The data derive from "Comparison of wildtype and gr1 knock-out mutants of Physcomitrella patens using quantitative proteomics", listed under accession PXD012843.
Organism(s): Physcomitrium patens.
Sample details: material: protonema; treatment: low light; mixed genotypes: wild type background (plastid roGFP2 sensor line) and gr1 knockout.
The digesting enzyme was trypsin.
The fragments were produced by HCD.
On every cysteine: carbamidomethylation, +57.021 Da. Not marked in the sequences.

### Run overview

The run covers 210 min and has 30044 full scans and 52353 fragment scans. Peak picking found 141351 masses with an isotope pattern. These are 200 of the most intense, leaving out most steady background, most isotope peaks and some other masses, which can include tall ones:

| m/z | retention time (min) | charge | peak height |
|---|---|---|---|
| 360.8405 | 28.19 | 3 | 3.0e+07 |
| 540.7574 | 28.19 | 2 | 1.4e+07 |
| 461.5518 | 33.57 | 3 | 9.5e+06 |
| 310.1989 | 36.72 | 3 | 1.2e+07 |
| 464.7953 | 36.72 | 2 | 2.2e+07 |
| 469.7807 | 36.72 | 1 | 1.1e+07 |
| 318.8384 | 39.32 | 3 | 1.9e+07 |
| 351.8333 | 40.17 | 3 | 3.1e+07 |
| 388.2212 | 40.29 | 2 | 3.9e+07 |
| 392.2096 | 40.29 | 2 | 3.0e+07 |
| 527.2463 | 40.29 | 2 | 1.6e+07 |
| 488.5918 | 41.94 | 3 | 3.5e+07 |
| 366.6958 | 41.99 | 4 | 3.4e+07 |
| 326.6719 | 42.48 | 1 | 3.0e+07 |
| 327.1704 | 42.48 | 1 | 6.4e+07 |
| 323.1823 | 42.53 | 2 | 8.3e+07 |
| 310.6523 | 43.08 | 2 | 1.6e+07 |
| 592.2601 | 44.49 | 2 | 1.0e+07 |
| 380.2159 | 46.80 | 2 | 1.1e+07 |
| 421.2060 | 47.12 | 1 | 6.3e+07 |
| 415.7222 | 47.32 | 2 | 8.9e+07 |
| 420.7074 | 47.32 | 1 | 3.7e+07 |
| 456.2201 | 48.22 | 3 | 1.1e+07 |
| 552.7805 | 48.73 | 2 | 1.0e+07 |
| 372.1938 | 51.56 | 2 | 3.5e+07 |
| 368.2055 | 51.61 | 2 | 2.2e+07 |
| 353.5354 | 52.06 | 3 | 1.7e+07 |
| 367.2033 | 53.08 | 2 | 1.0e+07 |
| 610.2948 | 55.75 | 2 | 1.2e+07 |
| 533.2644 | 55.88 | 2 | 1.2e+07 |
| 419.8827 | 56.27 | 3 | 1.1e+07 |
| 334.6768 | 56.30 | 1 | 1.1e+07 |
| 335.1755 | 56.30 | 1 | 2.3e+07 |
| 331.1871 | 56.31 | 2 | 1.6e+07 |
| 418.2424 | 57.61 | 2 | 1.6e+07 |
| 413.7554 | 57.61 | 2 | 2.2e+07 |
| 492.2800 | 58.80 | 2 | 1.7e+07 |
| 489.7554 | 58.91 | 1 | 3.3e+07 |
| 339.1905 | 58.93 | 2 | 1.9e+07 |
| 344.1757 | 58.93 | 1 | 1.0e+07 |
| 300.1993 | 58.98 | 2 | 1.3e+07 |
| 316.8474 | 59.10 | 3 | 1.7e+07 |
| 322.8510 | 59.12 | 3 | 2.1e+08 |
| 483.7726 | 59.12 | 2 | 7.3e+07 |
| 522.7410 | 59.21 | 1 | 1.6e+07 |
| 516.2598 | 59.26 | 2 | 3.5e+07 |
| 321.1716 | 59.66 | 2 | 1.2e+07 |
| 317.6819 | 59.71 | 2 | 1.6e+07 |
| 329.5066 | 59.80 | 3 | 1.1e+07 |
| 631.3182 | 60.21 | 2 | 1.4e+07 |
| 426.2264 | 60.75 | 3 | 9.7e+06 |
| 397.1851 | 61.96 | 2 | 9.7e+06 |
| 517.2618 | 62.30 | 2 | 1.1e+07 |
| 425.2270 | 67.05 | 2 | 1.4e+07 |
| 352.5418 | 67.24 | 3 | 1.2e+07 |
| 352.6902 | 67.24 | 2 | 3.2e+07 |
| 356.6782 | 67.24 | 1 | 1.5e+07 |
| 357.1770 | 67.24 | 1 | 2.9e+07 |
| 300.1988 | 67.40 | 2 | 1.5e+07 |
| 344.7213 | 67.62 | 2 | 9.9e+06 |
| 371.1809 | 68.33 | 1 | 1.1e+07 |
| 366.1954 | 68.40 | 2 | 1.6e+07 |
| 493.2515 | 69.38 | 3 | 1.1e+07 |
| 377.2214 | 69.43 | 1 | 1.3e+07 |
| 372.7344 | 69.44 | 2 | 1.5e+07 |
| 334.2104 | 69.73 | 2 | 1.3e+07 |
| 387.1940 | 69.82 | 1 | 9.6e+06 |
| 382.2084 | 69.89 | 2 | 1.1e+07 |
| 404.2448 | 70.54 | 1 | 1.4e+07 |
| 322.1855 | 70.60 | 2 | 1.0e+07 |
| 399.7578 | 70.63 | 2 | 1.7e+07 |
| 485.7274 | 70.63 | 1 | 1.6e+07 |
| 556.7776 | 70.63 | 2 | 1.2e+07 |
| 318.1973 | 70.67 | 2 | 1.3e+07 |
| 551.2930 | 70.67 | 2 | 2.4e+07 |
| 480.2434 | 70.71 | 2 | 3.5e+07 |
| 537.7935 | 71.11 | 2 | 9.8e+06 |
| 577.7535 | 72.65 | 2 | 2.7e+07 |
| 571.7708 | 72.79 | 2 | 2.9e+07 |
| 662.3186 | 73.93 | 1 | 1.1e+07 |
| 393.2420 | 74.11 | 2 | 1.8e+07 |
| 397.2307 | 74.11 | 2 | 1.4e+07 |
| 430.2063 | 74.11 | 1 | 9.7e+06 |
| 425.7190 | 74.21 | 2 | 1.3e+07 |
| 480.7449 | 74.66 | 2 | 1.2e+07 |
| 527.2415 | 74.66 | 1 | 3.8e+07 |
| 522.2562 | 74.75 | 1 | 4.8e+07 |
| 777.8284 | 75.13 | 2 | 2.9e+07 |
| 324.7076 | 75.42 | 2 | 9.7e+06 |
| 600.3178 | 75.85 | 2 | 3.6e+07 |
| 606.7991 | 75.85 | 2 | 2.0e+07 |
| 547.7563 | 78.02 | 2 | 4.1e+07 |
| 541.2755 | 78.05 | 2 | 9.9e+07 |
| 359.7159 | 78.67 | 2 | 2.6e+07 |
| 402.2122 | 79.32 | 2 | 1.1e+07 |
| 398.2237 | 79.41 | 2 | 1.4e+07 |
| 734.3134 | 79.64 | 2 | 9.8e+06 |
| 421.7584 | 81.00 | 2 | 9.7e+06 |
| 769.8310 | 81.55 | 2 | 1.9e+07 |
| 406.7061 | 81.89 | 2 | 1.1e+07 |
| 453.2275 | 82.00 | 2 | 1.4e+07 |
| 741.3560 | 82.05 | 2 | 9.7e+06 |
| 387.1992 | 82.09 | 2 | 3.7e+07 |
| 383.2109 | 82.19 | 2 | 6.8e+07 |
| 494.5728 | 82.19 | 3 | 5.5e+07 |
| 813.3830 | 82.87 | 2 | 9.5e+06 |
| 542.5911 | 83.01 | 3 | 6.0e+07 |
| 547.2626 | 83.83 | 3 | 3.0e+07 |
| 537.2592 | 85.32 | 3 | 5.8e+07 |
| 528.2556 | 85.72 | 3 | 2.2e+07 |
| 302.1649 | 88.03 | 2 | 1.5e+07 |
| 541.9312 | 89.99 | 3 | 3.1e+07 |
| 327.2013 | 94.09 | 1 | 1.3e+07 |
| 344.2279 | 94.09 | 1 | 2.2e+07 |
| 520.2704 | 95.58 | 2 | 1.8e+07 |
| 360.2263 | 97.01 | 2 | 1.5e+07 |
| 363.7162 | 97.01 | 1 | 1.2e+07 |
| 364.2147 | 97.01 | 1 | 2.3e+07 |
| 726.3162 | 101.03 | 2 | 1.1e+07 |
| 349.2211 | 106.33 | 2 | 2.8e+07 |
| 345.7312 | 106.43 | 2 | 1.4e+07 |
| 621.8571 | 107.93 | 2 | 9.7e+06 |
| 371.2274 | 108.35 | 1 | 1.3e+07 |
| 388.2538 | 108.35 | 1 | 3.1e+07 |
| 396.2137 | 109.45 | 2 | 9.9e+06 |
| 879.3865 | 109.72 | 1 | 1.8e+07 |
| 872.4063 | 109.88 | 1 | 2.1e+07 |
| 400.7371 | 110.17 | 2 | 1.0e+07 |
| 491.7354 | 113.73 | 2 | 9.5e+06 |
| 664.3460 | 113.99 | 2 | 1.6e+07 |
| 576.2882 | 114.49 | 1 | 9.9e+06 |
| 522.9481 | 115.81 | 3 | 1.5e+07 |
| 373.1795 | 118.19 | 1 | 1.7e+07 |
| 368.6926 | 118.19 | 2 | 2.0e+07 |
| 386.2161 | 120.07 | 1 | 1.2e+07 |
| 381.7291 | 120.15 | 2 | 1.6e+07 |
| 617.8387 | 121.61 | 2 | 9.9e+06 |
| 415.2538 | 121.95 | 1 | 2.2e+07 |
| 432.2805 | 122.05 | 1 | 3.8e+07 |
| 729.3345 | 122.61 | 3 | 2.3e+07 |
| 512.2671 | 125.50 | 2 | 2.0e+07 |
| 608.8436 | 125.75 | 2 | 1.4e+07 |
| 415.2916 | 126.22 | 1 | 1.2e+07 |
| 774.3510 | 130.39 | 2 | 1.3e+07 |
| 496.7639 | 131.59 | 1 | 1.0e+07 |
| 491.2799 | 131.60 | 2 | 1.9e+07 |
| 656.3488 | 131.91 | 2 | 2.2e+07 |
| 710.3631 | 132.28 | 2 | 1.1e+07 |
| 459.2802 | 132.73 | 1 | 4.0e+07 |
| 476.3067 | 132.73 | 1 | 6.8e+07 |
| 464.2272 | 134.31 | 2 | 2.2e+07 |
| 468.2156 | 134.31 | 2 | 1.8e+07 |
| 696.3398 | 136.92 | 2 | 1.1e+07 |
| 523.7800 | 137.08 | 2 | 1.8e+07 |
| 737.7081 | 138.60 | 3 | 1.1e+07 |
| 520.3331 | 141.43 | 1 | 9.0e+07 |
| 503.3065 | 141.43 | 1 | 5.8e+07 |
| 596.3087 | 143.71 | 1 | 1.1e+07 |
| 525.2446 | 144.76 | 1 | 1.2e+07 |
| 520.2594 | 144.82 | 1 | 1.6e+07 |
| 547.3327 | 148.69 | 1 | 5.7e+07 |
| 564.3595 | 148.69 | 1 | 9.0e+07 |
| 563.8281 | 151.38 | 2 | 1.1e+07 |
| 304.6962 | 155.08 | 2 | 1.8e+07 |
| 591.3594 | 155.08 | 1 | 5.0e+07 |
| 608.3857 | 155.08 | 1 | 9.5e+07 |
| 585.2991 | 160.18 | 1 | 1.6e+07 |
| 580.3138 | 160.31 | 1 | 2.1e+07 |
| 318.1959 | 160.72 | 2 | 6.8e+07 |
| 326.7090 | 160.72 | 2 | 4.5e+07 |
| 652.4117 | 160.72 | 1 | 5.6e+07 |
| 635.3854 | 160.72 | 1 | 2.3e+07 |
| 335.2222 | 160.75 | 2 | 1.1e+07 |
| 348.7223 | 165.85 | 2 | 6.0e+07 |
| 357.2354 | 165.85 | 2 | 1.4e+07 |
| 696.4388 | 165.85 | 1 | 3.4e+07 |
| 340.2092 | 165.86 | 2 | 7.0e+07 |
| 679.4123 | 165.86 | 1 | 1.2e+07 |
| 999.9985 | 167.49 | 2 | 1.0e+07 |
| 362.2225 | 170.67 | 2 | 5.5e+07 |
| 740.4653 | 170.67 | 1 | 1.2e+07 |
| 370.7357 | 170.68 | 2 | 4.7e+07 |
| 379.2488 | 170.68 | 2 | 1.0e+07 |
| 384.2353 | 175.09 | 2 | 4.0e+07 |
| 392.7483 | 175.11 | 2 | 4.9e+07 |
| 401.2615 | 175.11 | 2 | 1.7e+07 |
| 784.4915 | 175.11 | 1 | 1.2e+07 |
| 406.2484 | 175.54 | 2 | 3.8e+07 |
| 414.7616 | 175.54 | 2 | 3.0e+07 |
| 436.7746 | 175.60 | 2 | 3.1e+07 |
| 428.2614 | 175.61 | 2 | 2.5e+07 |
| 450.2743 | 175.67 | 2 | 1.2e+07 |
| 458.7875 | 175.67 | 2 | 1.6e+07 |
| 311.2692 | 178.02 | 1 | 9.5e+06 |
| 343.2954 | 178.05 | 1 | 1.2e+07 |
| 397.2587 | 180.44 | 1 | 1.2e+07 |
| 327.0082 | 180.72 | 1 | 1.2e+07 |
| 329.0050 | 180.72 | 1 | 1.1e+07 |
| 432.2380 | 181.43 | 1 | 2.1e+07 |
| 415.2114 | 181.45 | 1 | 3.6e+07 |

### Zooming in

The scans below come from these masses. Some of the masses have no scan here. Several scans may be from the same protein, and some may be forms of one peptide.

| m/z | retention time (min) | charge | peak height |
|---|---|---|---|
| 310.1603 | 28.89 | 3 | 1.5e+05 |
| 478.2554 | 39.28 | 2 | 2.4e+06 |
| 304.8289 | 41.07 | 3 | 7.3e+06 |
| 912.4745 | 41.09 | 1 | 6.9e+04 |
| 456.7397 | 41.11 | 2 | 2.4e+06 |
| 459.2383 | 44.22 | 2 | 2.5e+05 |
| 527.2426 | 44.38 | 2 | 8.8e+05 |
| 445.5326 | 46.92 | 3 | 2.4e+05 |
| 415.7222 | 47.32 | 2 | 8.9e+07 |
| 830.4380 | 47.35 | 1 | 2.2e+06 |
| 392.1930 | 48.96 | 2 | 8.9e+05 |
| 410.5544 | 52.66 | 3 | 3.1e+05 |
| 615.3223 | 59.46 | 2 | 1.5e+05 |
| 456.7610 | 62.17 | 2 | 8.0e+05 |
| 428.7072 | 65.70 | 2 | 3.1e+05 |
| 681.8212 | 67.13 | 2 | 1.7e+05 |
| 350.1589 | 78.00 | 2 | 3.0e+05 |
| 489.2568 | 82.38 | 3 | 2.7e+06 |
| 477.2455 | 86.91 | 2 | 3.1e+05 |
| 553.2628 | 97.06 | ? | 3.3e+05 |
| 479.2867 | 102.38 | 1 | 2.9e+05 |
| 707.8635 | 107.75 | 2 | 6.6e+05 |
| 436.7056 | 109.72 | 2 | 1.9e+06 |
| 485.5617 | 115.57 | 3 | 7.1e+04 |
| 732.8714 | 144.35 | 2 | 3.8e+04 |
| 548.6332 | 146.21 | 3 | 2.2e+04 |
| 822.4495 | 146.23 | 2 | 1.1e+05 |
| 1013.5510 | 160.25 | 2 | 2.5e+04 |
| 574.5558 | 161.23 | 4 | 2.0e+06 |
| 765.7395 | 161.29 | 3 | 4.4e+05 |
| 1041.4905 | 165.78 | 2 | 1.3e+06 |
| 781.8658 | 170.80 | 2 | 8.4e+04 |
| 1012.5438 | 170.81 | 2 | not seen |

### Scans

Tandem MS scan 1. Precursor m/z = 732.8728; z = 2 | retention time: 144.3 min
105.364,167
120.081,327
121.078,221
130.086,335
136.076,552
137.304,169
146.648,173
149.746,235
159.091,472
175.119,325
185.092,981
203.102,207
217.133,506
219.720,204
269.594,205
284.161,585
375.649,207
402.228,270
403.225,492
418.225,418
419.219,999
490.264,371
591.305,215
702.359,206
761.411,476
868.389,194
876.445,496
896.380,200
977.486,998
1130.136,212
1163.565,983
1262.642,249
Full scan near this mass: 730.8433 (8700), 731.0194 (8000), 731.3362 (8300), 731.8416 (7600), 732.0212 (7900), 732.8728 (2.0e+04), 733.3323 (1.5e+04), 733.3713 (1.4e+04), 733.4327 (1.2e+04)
Best hit: TTVWTDGLTSLDR (0.99)
Protein: Ribulose bisphosphate carboxylase large chain (rbcL, P34915)
Fragment ions: 175.119: y1+; 403.225: y3+; 490.264: y4+; 591.305: y5+; 761.411: y7+; 876.445: y8+; 977.486: y9+; 1163.565: y10+; 1262.642: y11+; 203.102: b2+; 185.092: b2-H2O+; 284.161: b3-H2O+; 159.091: imm. W

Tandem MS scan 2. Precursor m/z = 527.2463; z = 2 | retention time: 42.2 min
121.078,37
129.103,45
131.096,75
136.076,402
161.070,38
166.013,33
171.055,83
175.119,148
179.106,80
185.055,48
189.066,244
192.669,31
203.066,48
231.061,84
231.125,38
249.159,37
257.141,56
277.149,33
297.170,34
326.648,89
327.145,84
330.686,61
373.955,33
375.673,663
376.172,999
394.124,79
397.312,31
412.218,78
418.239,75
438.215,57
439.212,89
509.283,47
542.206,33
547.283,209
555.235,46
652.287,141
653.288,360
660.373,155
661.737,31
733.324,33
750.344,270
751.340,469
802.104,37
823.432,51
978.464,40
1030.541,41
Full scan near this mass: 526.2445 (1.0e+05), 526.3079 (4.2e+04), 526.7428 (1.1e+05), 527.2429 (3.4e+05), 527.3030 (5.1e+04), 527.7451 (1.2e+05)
Best hit: DDYIEKDR (0.99)
Protein: Ribulose bisphosphate carboxylase large chain (rbcL, P34915)
Fragment ions: 175.119: y1+; 418.239: y3+; 547.283: y4+; 660.373: y5+; 330.686: y5++; 823.432: y6+; 412.218: y6++; 231.061: b2+; 394.124: b3+; 203.066: a2+; 136.076: imm. Y

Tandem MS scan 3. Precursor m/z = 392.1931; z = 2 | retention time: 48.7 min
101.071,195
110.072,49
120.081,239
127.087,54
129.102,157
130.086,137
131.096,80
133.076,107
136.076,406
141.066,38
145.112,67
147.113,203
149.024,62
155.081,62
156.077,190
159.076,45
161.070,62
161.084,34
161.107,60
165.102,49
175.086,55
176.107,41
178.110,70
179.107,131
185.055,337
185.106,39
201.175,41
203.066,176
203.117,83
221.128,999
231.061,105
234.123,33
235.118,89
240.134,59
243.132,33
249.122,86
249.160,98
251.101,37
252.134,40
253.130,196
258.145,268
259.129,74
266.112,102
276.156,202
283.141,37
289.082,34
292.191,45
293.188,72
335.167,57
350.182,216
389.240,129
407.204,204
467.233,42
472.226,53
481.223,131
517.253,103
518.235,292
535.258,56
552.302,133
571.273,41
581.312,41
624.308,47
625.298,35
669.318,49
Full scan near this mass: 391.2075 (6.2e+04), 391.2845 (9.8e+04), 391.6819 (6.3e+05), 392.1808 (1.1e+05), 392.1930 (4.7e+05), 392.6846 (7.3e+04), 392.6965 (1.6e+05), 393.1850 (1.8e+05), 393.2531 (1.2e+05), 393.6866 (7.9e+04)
Best hit: TFQGPPH (0.98)
Protein: Ribulose bisphosphate carboxylase large chain (rbcL, P34915)
Fragment ions: 156.077: y1+; 253.130: y2+; 350.182: y3+; 407.204: y4+; 535.258: y5+; 249.122: b2+; 235.118: y2-H2O+; 518.235: y5-NH3+; 221.128: a2+; 252.134: int GPP; 283.141: int QGP; 101.071: imm. Q; 110.072: imm. H; 120.081: imm. F

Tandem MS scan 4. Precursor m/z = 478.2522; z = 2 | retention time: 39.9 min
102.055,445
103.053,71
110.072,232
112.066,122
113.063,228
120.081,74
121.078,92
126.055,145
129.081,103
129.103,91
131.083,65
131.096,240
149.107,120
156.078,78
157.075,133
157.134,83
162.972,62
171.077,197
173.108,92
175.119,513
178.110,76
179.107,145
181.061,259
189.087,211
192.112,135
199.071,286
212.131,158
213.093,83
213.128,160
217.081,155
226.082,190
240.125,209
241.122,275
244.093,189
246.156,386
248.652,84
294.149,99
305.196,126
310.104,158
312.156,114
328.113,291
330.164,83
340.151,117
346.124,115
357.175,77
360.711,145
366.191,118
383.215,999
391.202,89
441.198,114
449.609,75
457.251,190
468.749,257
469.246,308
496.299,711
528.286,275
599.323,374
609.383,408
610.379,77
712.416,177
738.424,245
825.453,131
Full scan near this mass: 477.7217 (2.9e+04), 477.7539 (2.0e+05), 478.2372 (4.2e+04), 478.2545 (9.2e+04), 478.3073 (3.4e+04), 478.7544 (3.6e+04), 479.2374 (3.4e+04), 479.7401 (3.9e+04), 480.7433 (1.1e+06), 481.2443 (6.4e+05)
Best hit: QDIAAGQPR (0.90)
Protein: Uncharacterized protein (LOC112277508, A9U005)
Fragment ions: 175.119: y1+; 457.251: y4+; 528.286: y5+; 599.323: y6+; 712.416: y7+; 244.093: b2+; 357.175: b3+; 226.082: b2-H2O+; 340.151: b3-NH3+; 469.246: precursor-H2O++
Probably mixed in: ESELIHAR, 2+, precursor 477.75. Ions: 217.081: b2+; 246.156: y2+; 346.124: b3+; 383.215: y3+; 496.299: y4+; 609.383: y5+; 738.424: y6+; 825.453: y7+

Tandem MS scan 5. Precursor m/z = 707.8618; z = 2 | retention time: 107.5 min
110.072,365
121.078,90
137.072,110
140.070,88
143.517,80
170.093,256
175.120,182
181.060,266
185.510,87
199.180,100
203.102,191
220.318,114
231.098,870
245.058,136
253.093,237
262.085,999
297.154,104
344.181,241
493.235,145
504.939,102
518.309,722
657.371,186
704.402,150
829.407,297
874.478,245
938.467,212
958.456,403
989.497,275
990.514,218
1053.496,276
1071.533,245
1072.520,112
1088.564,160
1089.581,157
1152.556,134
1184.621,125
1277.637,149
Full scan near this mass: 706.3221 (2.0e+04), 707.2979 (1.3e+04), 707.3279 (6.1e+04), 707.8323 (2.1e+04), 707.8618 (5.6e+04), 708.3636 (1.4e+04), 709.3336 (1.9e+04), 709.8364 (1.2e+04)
Best hit: TEILEGDGGPGTLR (0.90)
Protein: Bet v I/Major latex protein domain-containing protein (LOC112284867, A0A7I4E8Q7)
Fragment ions: 175.120: y1+; 657.371: y7+; 829.407: y9+; 958.456: y10+; 1071.533: y11+; 1184.621: y12+; 231.098: b2+; 344.181: b3+; 203.102: a2+

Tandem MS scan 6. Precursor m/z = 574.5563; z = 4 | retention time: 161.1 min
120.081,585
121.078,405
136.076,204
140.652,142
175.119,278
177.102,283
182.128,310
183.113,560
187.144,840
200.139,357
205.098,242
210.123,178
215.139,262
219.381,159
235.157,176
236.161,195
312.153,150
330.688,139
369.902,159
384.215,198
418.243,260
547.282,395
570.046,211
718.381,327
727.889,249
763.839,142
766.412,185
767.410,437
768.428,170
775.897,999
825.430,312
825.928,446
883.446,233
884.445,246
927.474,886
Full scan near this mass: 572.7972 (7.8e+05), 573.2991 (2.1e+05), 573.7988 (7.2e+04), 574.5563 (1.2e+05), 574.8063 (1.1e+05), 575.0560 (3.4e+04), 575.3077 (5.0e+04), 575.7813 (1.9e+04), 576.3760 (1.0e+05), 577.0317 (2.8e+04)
Relative to scan 2, this peptide measures about 1241.72 Da heavier. The peaks in common include scan 2's y1+, y3+, y4+ and y5++.
Best hit: QVTLGFVDLLRDDYIEKDR (0.90)
Protein: Ribulose bisphosphate carboxylase large chain (rbcL, P34915)
Fragment ions: 175.119: y1+; 418.243: y3+; 547.282: y4+; 330.688: y5++; 718.381: y11++; 775.897: y12++; 825.430: y13++; 927.474: y15++; 210.123: b2-H2O+; 312.153: b3-NH3+; 727.889: b13-H2O++; 200.139: a2+; 177.102: int GF-CO; 187.144: int TL-CO; 205.098: int GF; 215.139: int TL; 120.081: imm. F; 136.076: imm. Y; 825.928: y13++ isotope

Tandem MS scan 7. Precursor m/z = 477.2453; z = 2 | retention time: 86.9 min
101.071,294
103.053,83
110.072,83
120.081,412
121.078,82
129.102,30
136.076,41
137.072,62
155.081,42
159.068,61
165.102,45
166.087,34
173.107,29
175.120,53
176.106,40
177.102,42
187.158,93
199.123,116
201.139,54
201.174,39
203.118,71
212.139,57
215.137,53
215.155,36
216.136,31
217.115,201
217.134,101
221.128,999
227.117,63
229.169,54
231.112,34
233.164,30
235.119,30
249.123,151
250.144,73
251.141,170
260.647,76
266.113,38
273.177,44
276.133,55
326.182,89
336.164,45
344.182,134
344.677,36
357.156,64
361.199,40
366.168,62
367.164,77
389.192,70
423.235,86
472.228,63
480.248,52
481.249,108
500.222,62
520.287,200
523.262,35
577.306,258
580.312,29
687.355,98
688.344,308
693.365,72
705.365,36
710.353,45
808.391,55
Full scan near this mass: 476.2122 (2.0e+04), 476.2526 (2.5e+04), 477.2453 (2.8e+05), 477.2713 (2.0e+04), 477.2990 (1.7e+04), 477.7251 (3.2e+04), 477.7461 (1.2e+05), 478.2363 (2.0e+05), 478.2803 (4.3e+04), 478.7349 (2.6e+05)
Relative to scan 3, the neutral mass is about 170.10 Da heavier. The peaks in common include that scan's b2+. Moved by the same mass: that scan's y1+ to 326.182 (y3+ here), y2+ to 423.235 (y4+ here), y3+ to 520.287 (y5+ here), y4+ to 577.306 (y6+ here), y5+ to 705.365 (y7+ here).
Best hit: TFQGPPHGI (0.99)
Protein: Ribulose bisphosphate carboxylase large chain (rbcL, P34915)
Fragment ions: 326.182: y3+; 423.235: y4+; 520.287: y5+; 260.647: y5++; 577.306: y6+; 705.365: y7+; 249.123: b2+; 688.344: y7-NH3+; 344.677: y7-NH3++; 231.112: b2-H2O+; 221.128: a2+; 155.081: int GP; 235.119: int PH; 276.133: int FQ; 389.192: int GPPH; 101.071: imm. Q; 110.072: imm. H; 120.081: imm. F

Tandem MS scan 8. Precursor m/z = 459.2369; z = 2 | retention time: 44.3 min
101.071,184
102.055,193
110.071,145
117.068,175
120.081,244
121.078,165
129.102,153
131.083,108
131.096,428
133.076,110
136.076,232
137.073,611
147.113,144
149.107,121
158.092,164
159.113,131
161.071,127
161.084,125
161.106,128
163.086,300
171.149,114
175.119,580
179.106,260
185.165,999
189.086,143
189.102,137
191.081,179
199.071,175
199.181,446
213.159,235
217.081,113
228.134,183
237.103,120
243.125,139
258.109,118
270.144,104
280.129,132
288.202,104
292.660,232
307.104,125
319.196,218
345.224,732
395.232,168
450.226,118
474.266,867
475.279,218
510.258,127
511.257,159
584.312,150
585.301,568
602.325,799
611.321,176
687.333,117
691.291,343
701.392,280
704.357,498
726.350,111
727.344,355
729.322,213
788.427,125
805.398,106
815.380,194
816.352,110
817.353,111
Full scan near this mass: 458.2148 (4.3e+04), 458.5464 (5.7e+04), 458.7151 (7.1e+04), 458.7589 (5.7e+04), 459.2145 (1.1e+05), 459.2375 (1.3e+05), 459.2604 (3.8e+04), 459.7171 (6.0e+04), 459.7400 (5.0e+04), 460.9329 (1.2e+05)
Best hit: ESVQEGIR (0.99)
Protein: LysM domain-containing protein (LOC112295277, A0A2K1J1Z0)
Fragment ions: 175.119: y1+; 288.202: y2+; 345.224: y3+; 474.266: y4+; 602.325: y5+; 701.392: y6+; 788.427: y7+; 217.081: b2+; 158.092: y1-NH3+; 584.312: y5-H2O+; 585.301: y5-NH3+; 292.660: y5-H2O++; 199.071: b2-H2O+; 102.055: a1+; 189.086: a2+; 101.071: imm. Q

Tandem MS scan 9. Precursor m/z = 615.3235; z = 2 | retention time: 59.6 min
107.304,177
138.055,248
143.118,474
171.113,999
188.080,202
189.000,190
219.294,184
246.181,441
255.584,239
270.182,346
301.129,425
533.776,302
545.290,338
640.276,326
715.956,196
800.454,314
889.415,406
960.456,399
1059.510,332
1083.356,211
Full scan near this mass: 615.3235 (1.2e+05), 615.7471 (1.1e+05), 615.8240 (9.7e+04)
Best hit: AVVANETPSDVK (0.90)
Protein: Importin N-terminal domain-containing protein (LOC112281933, A9SZV9)
Fragment ions: 246.181: y2+; 545.290: y5+; 889.415: y8+; 960.456: y9+; 171.113: b2+; 270.182: b3+; 143.118: a2+

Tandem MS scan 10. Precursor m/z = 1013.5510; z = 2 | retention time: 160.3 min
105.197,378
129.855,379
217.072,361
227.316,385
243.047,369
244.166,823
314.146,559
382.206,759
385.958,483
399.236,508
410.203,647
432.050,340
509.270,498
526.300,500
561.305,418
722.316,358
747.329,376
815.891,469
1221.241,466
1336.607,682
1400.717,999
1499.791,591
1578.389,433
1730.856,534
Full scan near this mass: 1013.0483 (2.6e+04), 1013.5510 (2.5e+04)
Best hit: AANGIVVGDSLDAGDVITIPK selected as M+1 (0.60)
Protein: LysM domain-containing protein (LOC112295277, A0A2K1J1Z0), if the peptide is right
Fragment ions: 244.166: y2+; 1400.717: y14+; 1499.791: y15+; 314.146: b4+; 526.300: b6+; 410.203: b5-NH3+; 509.270: b6-NH3+

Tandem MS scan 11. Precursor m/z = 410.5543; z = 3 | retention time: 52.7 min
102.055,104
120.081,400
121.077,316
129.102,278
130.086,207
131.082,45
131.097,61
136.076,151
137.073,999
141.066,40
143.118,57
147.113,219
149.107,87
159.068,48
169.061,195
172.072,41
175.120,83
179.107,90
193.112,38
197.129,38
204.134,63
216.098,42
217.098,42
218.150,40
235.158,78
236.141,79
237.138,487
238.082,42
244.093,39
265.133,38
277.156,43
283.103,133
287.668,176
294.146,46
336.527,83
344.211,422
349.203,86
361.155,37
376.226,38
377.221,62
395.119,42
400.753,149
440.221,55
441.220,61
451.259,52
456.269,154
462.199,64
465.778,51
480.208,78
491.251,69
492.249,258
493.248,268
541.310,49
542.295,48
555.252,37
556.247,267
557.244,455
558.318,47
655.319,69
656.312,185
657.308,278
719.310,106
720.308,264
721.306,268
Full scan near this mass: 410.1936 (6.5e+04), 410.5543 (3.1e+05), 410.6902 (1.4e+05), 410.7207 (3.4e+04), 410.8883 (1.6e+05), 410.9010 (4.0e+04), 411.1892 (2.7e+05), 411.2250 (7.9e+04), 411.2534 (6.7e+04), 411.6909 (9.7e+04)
Best hit: EGNEIIREAAK (0.99)
Protein: Ribulose bisphosphate carboxylase large chain (rbcL, P34915)
Fragment ions: 147.113: y1+; 218.150: y2+; 287.668: y5++; 344.211: y6++; 400.753: y7++; 129.102: y1-H2O+; 130.086: y1-NH3+; 456.269: y8-H2O++; 542.295: y10-NH3++; 169.061: b2-H2O+; 283.103: b3-H2O+; 102.055: a1+

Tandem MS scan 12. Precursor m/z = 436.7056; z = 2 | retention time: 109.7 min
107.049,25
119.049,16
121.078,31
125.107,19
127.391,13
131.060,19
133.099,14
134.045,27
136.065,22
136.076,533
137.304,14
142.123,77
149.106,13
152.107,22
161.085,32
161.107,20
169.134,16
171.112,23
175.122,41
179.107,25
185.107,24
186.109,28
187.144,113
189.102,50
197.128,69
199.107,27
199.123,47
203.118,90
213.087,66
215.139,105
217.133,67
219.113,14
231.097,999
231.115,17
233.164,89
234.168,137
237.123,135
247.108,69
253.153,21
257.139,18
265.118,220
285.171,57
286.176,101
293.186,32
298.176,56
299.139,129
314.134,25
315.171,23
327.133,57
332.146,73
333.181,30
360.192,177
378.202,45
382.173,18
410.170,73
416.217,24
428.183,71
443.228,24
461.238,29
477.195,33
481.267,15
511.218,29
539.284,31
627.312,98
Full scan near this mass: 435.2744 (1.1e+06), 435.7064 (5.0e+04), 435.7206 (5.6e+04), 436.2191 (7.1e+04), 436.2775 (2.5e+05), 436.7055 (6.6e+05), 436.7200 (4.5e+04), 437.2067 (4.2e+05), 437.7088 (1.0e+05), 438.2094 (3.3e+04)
Best hit: LTYYTPD (0.95)
Protein: Ribulose bisphosphate carboxylase large chain (rbcL, P34915)
Fragment ions: 134.045: y1+; 231.097: y2+; 332.146: y3+; 215.139: b2+; 378.202: b3+; 213.087: y2-H2O+; 314.134: y3-H2O+; 477.195: y4-H2O+; 197.128: b2-H2O+; 360.192: b3-H2O+; 187.144: a2+; 171.112: int TP-CO; 199.107: int TP; 237.123: int TY-CO; 247.108: int TY-H2O; 265.118: int TY; 299.139: int YY-CO; 327.133: int YY; 410.170: int TYY-H2O; 428.183: int TYY; 136.076: imm. Y

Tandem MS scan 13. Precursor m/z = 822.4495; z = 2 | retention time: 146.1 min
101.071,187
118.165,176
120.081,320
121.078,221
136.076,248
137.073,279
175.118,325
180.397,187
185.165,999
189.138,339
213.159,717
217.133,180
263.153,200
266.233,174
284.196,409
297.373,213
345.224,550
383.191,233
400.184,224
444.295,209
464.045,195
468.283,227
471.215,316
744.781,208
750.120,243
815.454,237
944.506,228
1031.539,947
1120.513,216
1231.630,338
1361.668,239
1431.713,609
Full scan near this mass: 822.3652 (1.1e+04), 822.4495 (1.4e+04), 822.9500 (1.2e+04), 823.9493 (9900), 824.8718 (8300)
Best hit: VIAESLSEEEIVGLR (0.99)
Protein: non-specific serine/threonine protein kinase (CPK1, A7X9K6)
Fragment ions: 175.118: y1+; 345.224: y3+; 444.295: y4+; 815.454: y7+; 944.506: y8+; 1031.539: y9+; 1231.630: y11+; 1431.713: y13+; 213.159: b2+; 284.196: b3+; 185.165: a2+

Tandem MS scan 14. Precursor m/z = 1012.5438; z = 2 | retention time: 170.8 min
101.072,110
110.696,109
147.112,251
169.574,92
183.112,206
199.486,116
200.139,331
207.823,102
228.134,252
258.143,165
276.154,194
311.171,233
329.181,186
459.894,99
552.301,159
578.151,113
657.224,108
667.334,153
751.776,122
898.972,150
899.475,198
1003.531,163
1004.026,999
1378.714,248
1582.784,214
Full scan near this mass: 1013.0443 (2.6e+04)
Best hit: QVTLGFVDLLRDDYIEK (0.99)
Protein: Ribulose bisphosphate carboxylase large chain (rbcL, P34915)
Fragment ions: 147.112: y1+; 276.154: y2+; 552.301: y4+; 667.334: y5+; 1378.714: y11+; 898.972: y15++; 228.134: b2+; 329.181: b3+; 258.143: y2-H2O+; 311.171: b3-H2O+; 101.072: a1+; 200.139: a2+; 1003.531: precursor-H2O++; 1004.026: precursor-NH3++; 899.475: y15++ isotope

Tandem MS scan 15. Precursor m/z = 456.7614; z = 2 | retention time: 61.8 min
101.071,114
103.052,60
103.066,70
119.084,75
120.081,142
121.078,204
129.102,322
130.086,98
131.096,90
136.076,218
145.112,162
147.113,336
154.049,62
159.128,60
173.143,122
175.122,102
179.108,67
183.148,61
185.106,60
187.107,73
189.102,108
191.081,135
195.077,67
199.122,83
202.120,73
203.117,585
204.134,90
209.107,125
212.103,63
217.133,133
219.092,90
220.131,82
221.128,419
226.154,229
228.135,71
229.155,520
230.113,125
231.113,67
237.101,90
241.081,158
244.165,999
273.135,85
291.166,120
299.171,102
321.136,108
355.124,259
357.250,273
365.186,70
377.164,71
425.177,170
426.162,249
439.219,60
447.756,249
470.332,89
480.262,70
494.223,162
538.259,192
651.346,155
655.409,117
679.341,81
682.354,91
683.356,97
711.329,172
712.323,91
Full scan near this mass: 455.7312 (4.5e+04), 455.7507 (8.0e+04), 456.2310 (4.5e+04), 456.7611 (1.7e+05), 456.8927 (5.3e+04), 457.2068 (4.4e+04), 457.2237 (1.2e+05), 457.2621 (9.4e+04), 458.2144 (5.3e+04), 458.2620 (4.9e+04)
Best hit: QENAILPK (0.95)
Protein: Bet v I/Major latex protein domain-containing protein (LOC112284867, A0A7I4E8Q7)
Fragment ions: 147.113: y1+; 244.165: y2+; 357.250: y3+; 470.332: y4+; 655.409: y6+; 129.102: y1-H2O+; 130.086: y1-NH3+; 226.154: y2-H2O+; 241.081: b2-NH3+; 355.124: b3-NH3+; 425.177: b4-H2O+; 426.162: b4-NH3+; 538.259: b5-H2O+; 651.346: b6-H2O+; 101.071: a1+; 230.113: a2+; 447.756: precursor-H2O++; 299.171: int NAI

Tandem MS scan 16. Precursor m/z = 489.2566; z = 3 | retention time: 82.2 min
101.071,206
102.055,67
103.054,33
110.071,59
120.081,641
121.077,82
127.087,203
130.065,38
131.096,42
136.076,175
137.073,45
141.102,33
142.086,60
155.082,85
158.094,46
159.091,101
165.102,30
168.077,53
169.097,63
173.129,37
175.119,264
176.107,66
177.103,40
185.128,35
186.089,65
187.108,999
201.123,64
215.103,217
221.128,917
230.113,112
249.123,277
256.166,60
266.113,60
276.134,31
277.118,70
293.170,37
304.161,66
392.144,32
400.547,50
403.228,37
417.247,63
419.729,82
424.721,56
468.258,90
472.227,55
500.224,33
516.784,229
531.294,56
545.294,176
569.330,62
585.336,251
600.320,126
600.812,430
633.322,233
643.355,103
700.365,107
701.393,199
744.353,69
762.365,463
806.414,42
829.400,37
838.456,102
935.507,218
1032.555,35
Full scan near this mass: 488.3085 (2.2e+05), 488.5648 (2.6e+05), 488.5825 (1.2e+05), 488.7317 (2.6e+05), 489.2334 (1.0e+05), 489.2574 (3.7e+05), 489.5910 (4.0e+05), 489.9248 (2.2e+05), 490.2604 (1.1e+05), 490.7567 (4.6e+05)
Compared with scan 7, the neutral mass is about 512.27 Da heavier. Recurring here: that scan's b2+. Moved by the same mass, divided by the ion's charge: scan 7's y3+ to 838.456 (y7+ here), y4+ to 935.507 (y8+ here), y5+ to 1032.555 (y9+ here), y5++ to 516.784 (y9++ here).
Best hit: TFQGPPHGIQVER (0.99)
Protein: Ribulose bisphosphate carboxylase large chain (rbcL, P34915)
Fragment ions: 175.119: y1+; 304.161: y2+; 403.228: y3+; 531.294: y4+; 701.393: y6+; 838.456: y7+; 419.729: y7++; 935.507: y8+; 468.258: y8++; 1032.555: y9+; 516.784: y9++; 545.294: y10++; 249.123: b2+; 158.094: y1-NH3+; 600.320: y11-H2O++; 600.812: y11-NH3++; 221.128: a2+; 127.087: int GP-CO; 155.082: int GP; 186.089: int QG; 276.134: int FQ; 101.071: imm. Q; 102.055: imm. E; 110.071: imm. H; 120.081: imm. F

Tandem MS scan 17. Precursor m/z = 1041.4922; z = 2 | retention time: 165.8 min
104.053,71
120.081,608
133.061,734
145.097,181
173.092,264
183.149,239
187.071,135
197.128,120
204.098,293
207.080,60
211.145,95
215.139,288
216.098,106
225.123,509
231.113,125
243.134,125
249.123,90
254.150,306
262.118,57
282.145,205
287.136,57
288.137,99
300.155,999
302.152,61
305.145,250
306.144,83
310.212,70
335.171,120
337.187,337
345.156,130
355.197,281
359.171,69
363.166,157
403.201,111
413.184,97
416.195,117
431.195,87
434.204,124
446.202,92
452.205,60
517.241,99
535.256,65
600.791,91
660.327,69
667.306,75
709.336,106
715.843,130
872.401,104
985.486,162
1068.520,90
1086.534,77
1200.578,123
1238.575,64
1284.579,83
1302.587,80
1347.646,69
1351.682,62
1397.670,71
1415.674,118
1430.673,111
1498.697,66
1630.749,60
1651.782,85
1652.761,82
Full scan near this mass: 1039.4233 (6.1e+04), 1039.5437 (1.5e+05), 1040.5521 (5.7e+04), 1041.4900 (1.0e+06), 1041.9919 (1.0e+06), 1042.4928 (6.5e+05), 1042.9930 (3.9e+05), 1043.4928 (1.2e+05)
Best hit: ELGMPIVM(ox)HDYLTGGFTAN (0.99)
Protein: Ribulose bisphosphate carboxylase large chain (rbcL, P34915)
Fragment ions: 133.061: y1+; 204.098: y2+; 305.145: y3+; 667.306: y7+; 1651.782: y15+; 243.134: b2+; 300.155: b3+; 431.195: b4+; 1302.587: b11+; 1415.674: b12+; 1630.749: b15+; 187.071: y2-NH3+; 287.136: y3-H2O+; 434.204: y4-H2O+; 225.123: b2-H2O+; 282.145: b3-H2O+; 413.184: b4-H2O+; 1284.579: b11-H2O+; 1397.670: b12-H2O+; 1498.697: b13-H2O+; 215.139: a2+; 403.201: a4+; 145.097: int TA-CO; 173.092: int TA; 183.149: int PI-CO; 211.145: int PI; 216.098: int TGG; 231.113: int FT-H2O; 249.123: int FT; 262.118: int GGF; 302.152: int LGM; 306.144: int GFT; 310.212: int PIV; 363.166: int TGGF; 709.336: int PIVM(ox)HD; 104.053: imm. M; 120.081: imm. F

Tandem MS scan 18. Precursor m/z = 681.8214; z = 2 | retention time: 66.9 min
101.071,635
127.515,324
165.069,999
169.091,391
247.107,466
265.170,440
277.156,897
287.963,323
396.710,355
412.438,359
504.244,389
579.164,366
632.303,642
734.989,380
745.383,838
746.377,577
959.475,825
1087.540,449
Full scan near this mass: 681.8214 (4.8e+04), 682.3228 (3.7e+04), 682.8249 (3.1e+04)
Best hit: M(ox)QQDVLQAEER (0.99)
Protein: Endoplasmic reticulum transmembrane protein (LOC112284360, A0A2K1KCJ7)
Fragment ions: 504.244: y4+; 632.303: y5+; 745.383: y6+; 959.475: y8+; 1087.540: y9+; 101.071: imm. Q

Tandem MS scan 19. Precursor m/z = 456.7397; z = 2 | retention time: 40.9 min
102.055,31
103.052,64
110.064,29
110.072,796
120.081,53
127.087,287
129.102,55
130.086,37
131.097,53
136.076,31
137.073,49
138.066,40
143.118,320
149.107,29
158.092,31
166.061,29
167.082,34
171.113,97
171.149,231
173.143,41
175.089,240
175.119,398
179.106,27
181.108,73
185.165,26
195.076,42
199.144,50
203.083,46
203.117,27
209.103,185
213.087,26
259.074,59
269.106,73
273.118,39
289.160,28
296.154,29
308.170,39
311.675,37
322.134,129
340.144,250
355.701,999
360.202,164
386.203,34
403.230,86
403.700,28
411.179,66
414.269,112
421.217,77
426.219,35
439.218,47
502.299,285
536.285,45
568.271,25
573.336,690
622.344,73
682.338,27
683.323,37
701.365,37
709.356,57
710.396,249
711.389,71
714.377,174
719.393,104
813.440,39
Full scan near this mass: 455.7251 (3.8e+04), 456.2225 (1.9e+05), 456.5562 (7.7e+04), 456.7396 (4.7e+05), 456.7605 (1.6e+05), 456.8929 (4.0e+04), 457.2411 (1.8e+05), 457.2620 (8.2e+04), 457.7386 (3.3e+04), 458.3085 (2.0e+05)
Best hit: AMHAVLDR (0.99)
Protein: Ribulose bisphosphate carboxylase large chain (rbcL, P34915)
Fragment ions: 175.119: y1+; 403.230: y3+; 502.299: y4+; 573.336: y5+; 710.396: y6+; 355.701: y6++; 421.217: y7++; 203.083: b2+; 340.144: b3+; 411.179: b4+; 158.092: y1-NH3+; 273.118: y2-NH3+; 386.203: y3-NH3+; 322.134: b3-H2O+; 175.089: a2+; 143.118: int AV-CO; 171.113: int AV; 181.108: int HA-CO; 209.103: int HA; 269.106: int MH; 308.170: int HAV; 110.072: imm. H

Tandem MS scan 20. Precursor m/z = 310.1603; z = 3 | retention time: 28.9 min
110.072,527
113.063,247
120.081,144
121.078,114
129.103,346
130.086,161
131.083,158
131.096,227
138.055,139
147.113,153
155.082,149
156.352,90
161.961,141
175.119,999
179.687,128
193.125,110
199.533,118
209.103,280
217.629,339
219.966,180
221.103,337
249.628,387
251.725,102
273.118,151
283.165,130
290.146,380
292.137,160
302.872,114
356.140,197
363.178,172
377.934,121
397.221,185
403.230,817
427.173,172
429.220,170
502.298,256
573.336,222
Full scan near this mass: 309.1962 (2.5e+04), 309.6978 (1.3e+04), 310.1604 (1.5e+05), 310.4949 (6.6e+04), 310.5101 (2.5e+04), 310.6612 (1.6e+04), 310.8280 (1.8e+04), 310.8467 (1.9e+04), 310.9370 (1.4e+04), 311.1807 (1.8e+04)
Compared with scan 19, the neutral mass is about 15.99 Da heavier. The peaks in common include scan 19's y1+, y3+, y4+ and y5+. Moved by the same mass, divided by the ion's charge: that scan's b3+ to 356.140, b4+ to 427.173, y7++ to 429.220.
Best hit: AM(ox)HAVLDR (0.98)
Protein: Ribulose bisphosphate carboxylase large chain (rbcL, P34915)
Fragment ions: 175.119: y1+; 290.146: y2+; 403.230: y3+; 502.298: y4+; 573.336: y5+; 429.220: y7++; 356.140: b3+; 427.173: b4+; 273.118: y2-NH3+; 397.221: y7-CH4SO++; 155.082: b2-CH4SO+; 363.178: b4-CH4SO+; 209.103: int HA; 110.072: imm. H

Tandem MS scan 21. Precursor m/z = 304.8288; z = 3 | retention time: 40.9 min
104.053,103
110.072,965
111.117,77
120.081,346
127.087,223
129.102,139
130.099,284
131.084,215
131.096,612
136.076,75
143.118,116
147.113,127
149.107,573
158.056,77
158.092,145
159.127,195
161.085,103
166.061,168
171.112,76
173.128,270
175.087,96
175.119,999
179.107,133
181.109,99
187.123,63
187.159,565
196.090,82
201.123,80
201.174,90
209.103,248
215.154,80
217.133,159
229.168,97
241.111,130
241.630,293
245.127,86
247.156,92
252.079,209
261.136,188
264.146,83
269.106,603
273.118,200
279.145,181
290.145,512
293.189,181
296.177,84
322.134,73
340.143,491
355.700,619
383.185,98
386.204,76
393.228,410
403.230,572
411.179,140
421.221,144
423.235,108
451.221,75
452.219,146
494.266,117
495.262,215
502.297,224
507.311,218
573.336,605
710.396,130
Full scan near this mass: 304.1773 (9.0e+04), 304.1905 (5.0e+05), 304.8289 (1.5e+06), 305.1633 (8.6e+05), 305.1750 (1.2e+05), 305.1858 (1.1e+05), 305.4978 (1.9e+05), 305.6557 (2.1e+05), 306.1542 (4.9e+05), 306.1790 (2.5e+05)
The same neutral mass as scan 19, in a different charge state and at about the same time. The peaks in common include scan 19's b4+, y1+, y3+, y4+, y5+, y6+, y6++ and y7++.
Best hit: AMHAVLDR (0.99)
Protein: Ribulose bisphosphate carboxylase large chain (rbcL, P34915)
Fragment ions: 175.119: y1+; 290.145: y2+; 403.230: y3+; 502.297: y4+; 573.336: y5+; 710.396: y6+; 355.700: y6++; 421.221: y7++; 340.143: b3+; 411.179: b4+; 158.092: y1-NH3+; 273.118: y2-NH3+; 386.204: y3-NH3+; 322.134: b3-H2O+; 175.087: a2+; 383.185: a4+; 143.118: int AV-CO; 171.112: int AV; 181.109: int HA-CO; 209.103: int HA; 241.111: int MH-CO; 269.106: int MH; 104.053: imm. M; 110.072: imm. H

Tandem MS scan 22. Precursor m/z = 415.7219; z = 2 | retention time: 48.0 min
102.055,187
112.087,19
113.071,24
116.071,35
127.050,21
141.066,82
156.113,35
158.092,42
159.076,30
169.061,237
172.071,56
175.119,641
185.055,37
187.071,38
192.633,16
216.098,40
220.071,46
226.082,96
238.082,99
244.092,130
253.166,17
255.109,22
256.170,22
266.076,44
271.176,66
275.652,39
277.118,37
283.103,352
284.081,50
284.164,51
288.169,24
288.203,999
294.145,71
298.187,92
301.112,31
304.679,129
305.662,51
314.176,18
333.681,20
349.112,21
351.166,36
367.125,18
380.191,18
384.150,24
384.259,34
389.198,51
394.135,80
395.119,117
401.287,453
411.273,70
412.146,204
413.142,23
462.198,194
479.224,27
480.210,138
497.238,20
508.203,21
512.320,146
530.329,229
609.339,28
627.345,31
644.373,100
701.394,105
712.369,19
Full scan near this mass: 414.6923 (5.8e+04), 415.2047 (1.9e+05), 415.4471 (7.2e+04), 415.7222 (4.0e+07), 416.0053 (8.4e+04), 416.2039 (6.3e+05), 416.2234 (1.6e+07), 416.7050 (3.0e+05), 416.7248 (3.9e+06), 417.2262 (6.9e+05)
Best hit: EGNEIIR (0.99)
Protein: Ribulose bisphosphate carboxylase large chain (rbcL, P34915)
Fragment ions: 175.119: y1+; 288.203: y2+; 401.287: y3+; 530.329: y4+; 644.373: y5+; 701.394: y6+; 187.071: b2+; 301.112: b3+; 158.092: y1-NH3+; 271.176: y2-NH3+; 384.259: y3-NH3+; 512.320: y4-H2O+; 627.345: y5-NH3+; 314.176: y5-NH3++; 169.061: b2-H2O+; 283.103: b3-H2O+; 412.146: b4-H2O+; 102.055: a1+; 159.076: a2+; 172.071: int GN; 216.098: int NE-CO; 226.082: int NE-H2O; 244.092: int NE; 112.087: imm. R-NH3

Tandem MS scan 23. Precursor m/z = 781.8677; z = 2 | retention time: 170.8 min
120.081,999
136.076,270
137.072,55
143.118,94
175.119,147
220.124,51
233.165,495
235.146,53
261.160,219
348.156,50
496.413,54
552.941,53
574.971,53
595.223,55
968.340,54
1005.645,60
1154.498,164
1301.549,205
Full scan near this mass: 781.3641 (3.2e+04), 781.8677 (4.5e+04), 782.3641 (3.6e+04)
Best hit: unknown

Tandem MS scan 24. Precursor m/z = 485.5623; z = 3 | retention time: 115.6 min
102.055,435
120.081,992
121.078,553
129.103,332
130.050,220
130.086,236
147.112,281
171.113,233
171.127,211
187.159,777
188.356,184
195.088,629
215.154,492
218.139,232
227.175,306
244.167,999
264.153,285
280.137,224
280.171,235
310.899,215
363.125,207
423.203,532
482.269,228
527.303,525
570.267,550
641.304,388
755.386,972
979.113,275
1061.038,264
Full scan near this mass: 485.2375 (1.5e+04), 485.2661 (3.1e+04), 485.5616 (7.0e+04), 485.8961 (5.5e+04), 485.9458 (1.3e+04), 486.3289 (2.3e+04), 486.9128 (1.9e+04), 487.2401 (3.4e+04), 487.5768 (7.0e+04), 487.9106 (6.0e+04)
Best hit: GHIDFENDPWPK (0.99)
Protein: non-specific serine/threonine protein kinase (CPK1, A7X9K6)
Fragment ions: 147.112: y1+; 244.167: y2+; 527.303: y4+; 264.153: y4++; 195.088: b2+; 423.203: b4+; 570.267: b5+; 129.103: y1-H2O+; 130.086: y1-NH3+; 102.055: imm. E; 120.081: imm. F

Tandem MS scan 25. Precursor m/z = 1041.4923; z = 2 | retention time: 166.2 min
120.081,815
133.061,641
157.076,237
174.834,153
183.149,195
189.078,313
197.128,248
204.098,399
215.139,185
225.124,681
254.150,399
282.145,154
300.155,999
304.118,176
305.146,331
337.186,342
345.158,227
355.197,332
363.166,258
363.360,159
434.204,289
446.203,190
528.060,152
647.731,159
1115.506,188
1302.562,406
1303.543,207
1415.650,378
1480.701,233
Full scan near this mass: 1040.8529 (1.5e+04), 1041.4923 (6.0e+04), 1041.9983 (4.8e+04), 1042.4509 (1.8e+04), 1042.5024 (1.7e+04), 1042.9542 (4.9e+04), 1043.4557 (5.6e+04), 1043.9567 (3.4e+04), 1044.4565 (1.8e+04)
Same precursor as scan 17 and at about the same time. Recurring here: that scan's b3+, y1+, y2+ and y3+.
Best hit: ELGMPIVM(ox)HDYLTGGFTAN (0.80)
Protein: Ribulose bisphosphate carboxylase large chain (rbcL, P34915), if the peptide is right
Fragment ions: 133.061: y1+; 204.098: y2+; 305.146: y3+; 300.155: b3+; 434.204: y4-H2O+; 225.124: b2-H2O+; 282.145: b3-H2O+; 215.139: a2+; 363.166: int TGGF; 120.081: imm. F

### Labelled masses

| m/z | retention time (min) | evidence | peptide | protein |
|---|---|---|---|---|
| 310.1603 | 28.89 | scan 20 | AM(ox)HAVLDR | rbcL |
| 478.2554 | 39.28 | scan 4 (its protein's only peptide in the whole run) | QDIAAGQPR | Uncharacterized protein (A9U005) (rests on one peptide) |
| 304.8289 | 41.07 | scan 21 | AMHAVLDR | rbcL |
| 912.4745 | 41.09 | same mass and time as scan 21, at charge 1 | AMHAVLDR | rbcL |
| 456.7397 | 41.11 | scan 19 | AMHAVLDR | rbcL |
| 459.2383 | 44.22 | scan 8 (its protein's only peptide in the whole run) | ESVQEGIR | LysM domain-containing protein (A0A2K1J1Z0) (rests on one peptide) |
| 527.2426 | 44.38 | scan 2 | DDYIEKDR | rbcL |
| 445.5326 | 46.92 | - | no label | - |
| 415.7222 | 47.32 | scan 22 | EGNEIIR | rbcL |
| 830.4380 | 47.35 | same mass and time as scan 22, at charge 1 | EGNEIIR | rbcL |
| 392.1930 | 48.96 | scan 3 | TFQGPPH | rbcL |
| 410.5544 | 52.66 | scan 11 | EGNEIIREAAK | rbcL |
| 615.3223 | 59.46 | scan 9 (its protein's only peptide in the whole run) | AVVANETPSDVK | Importin N-terminal domain-containing protein (A9SZV9) (rests on one peptide) |
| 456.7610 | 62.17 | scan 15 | QENAILPK | Bet v I/Major latex protein domain-containing protein (A0A7I4E8Q7) |
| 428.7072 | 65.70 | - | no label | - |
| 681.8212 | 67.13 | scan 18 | M(ox)QQDVLQAEER | Endoplasmic reticulum transmembrane protein (A0A2K1KCJ7) |
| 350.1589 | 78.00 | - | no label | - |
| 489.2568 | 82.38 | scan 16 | TFQGPPHGIQVER | rbcL |
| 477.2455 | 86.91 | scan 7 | TFQGPPHGI | rbcL |
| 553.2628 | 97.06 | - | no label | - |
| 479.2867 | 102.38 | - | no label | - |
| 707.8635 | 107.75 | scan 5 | TEILEGDGGPGTLR | Bet v I/Major latex protein domain-containing protein (A0A7I4E8Q7) |
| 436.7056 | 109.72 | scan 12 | LTYYTPD | rbcL |
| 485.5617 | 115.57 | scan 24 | GHIDFENDPWPK | CPK1 |
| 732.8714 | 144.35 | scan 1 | TTVWTDGLTSLDR | rbcL |
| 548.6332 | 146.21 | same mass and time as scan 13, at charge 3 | VIAESLSEEEIVGLR | CPK1 |
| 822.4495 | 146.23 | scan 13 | VIAESLSEEEIVGLR | CPK1 |
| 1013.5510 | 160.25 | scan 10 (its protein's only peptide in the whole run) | AANGIVVGDSLDAGDVITIPK selected as M+1 (uncertain) | LysM domain-containing protein (A0A2K1J1Z0), if the peptide is right (rests on one peptide) |
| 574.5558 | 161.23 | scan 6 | QVTLGFVDLLRDDYIEKDR | rbcL |
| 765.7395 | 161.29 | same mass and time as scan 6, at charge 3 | QVTLGFVDLLRDDYIEKDR | rbcL |
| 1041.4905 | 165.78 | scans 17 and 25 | ELGMPIVM(ox)HDYLTGGFTAN | rbcL |
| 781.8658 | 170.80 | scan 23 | no label | - |
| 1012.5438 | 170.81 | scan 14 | QVTLGFVDLLRDDYIEK | rbcL |

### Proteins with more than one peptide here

- Scans 1, 2, 3, 6, 7, 11, 12, 14, 16, 17, 19, 20, 21 and 22: 12 peptides of Ribulose bisphosphate carboxylase large chain (rbcL, P34915). These scans cover residues 22-28, 67-79, 147-159, 259-277, 296-303, 340-358 and 440-450 of its 475 residues. Scan 25 may belong here too.
- Scans 5 and 15: 2 peptides of Bet v I/Major latex protein domain-containing protein (LOC112284867, A0A7I4E8Q7). These scans cover residues 40-53 and 169-176 of its 374 residues.
- Scans 13 and 24: 2 peptides of non-specific serine/threonine protein kinase (CPK1, A7X9K6). These scans cover residues 308-319 and 386-400 of its 549 residues.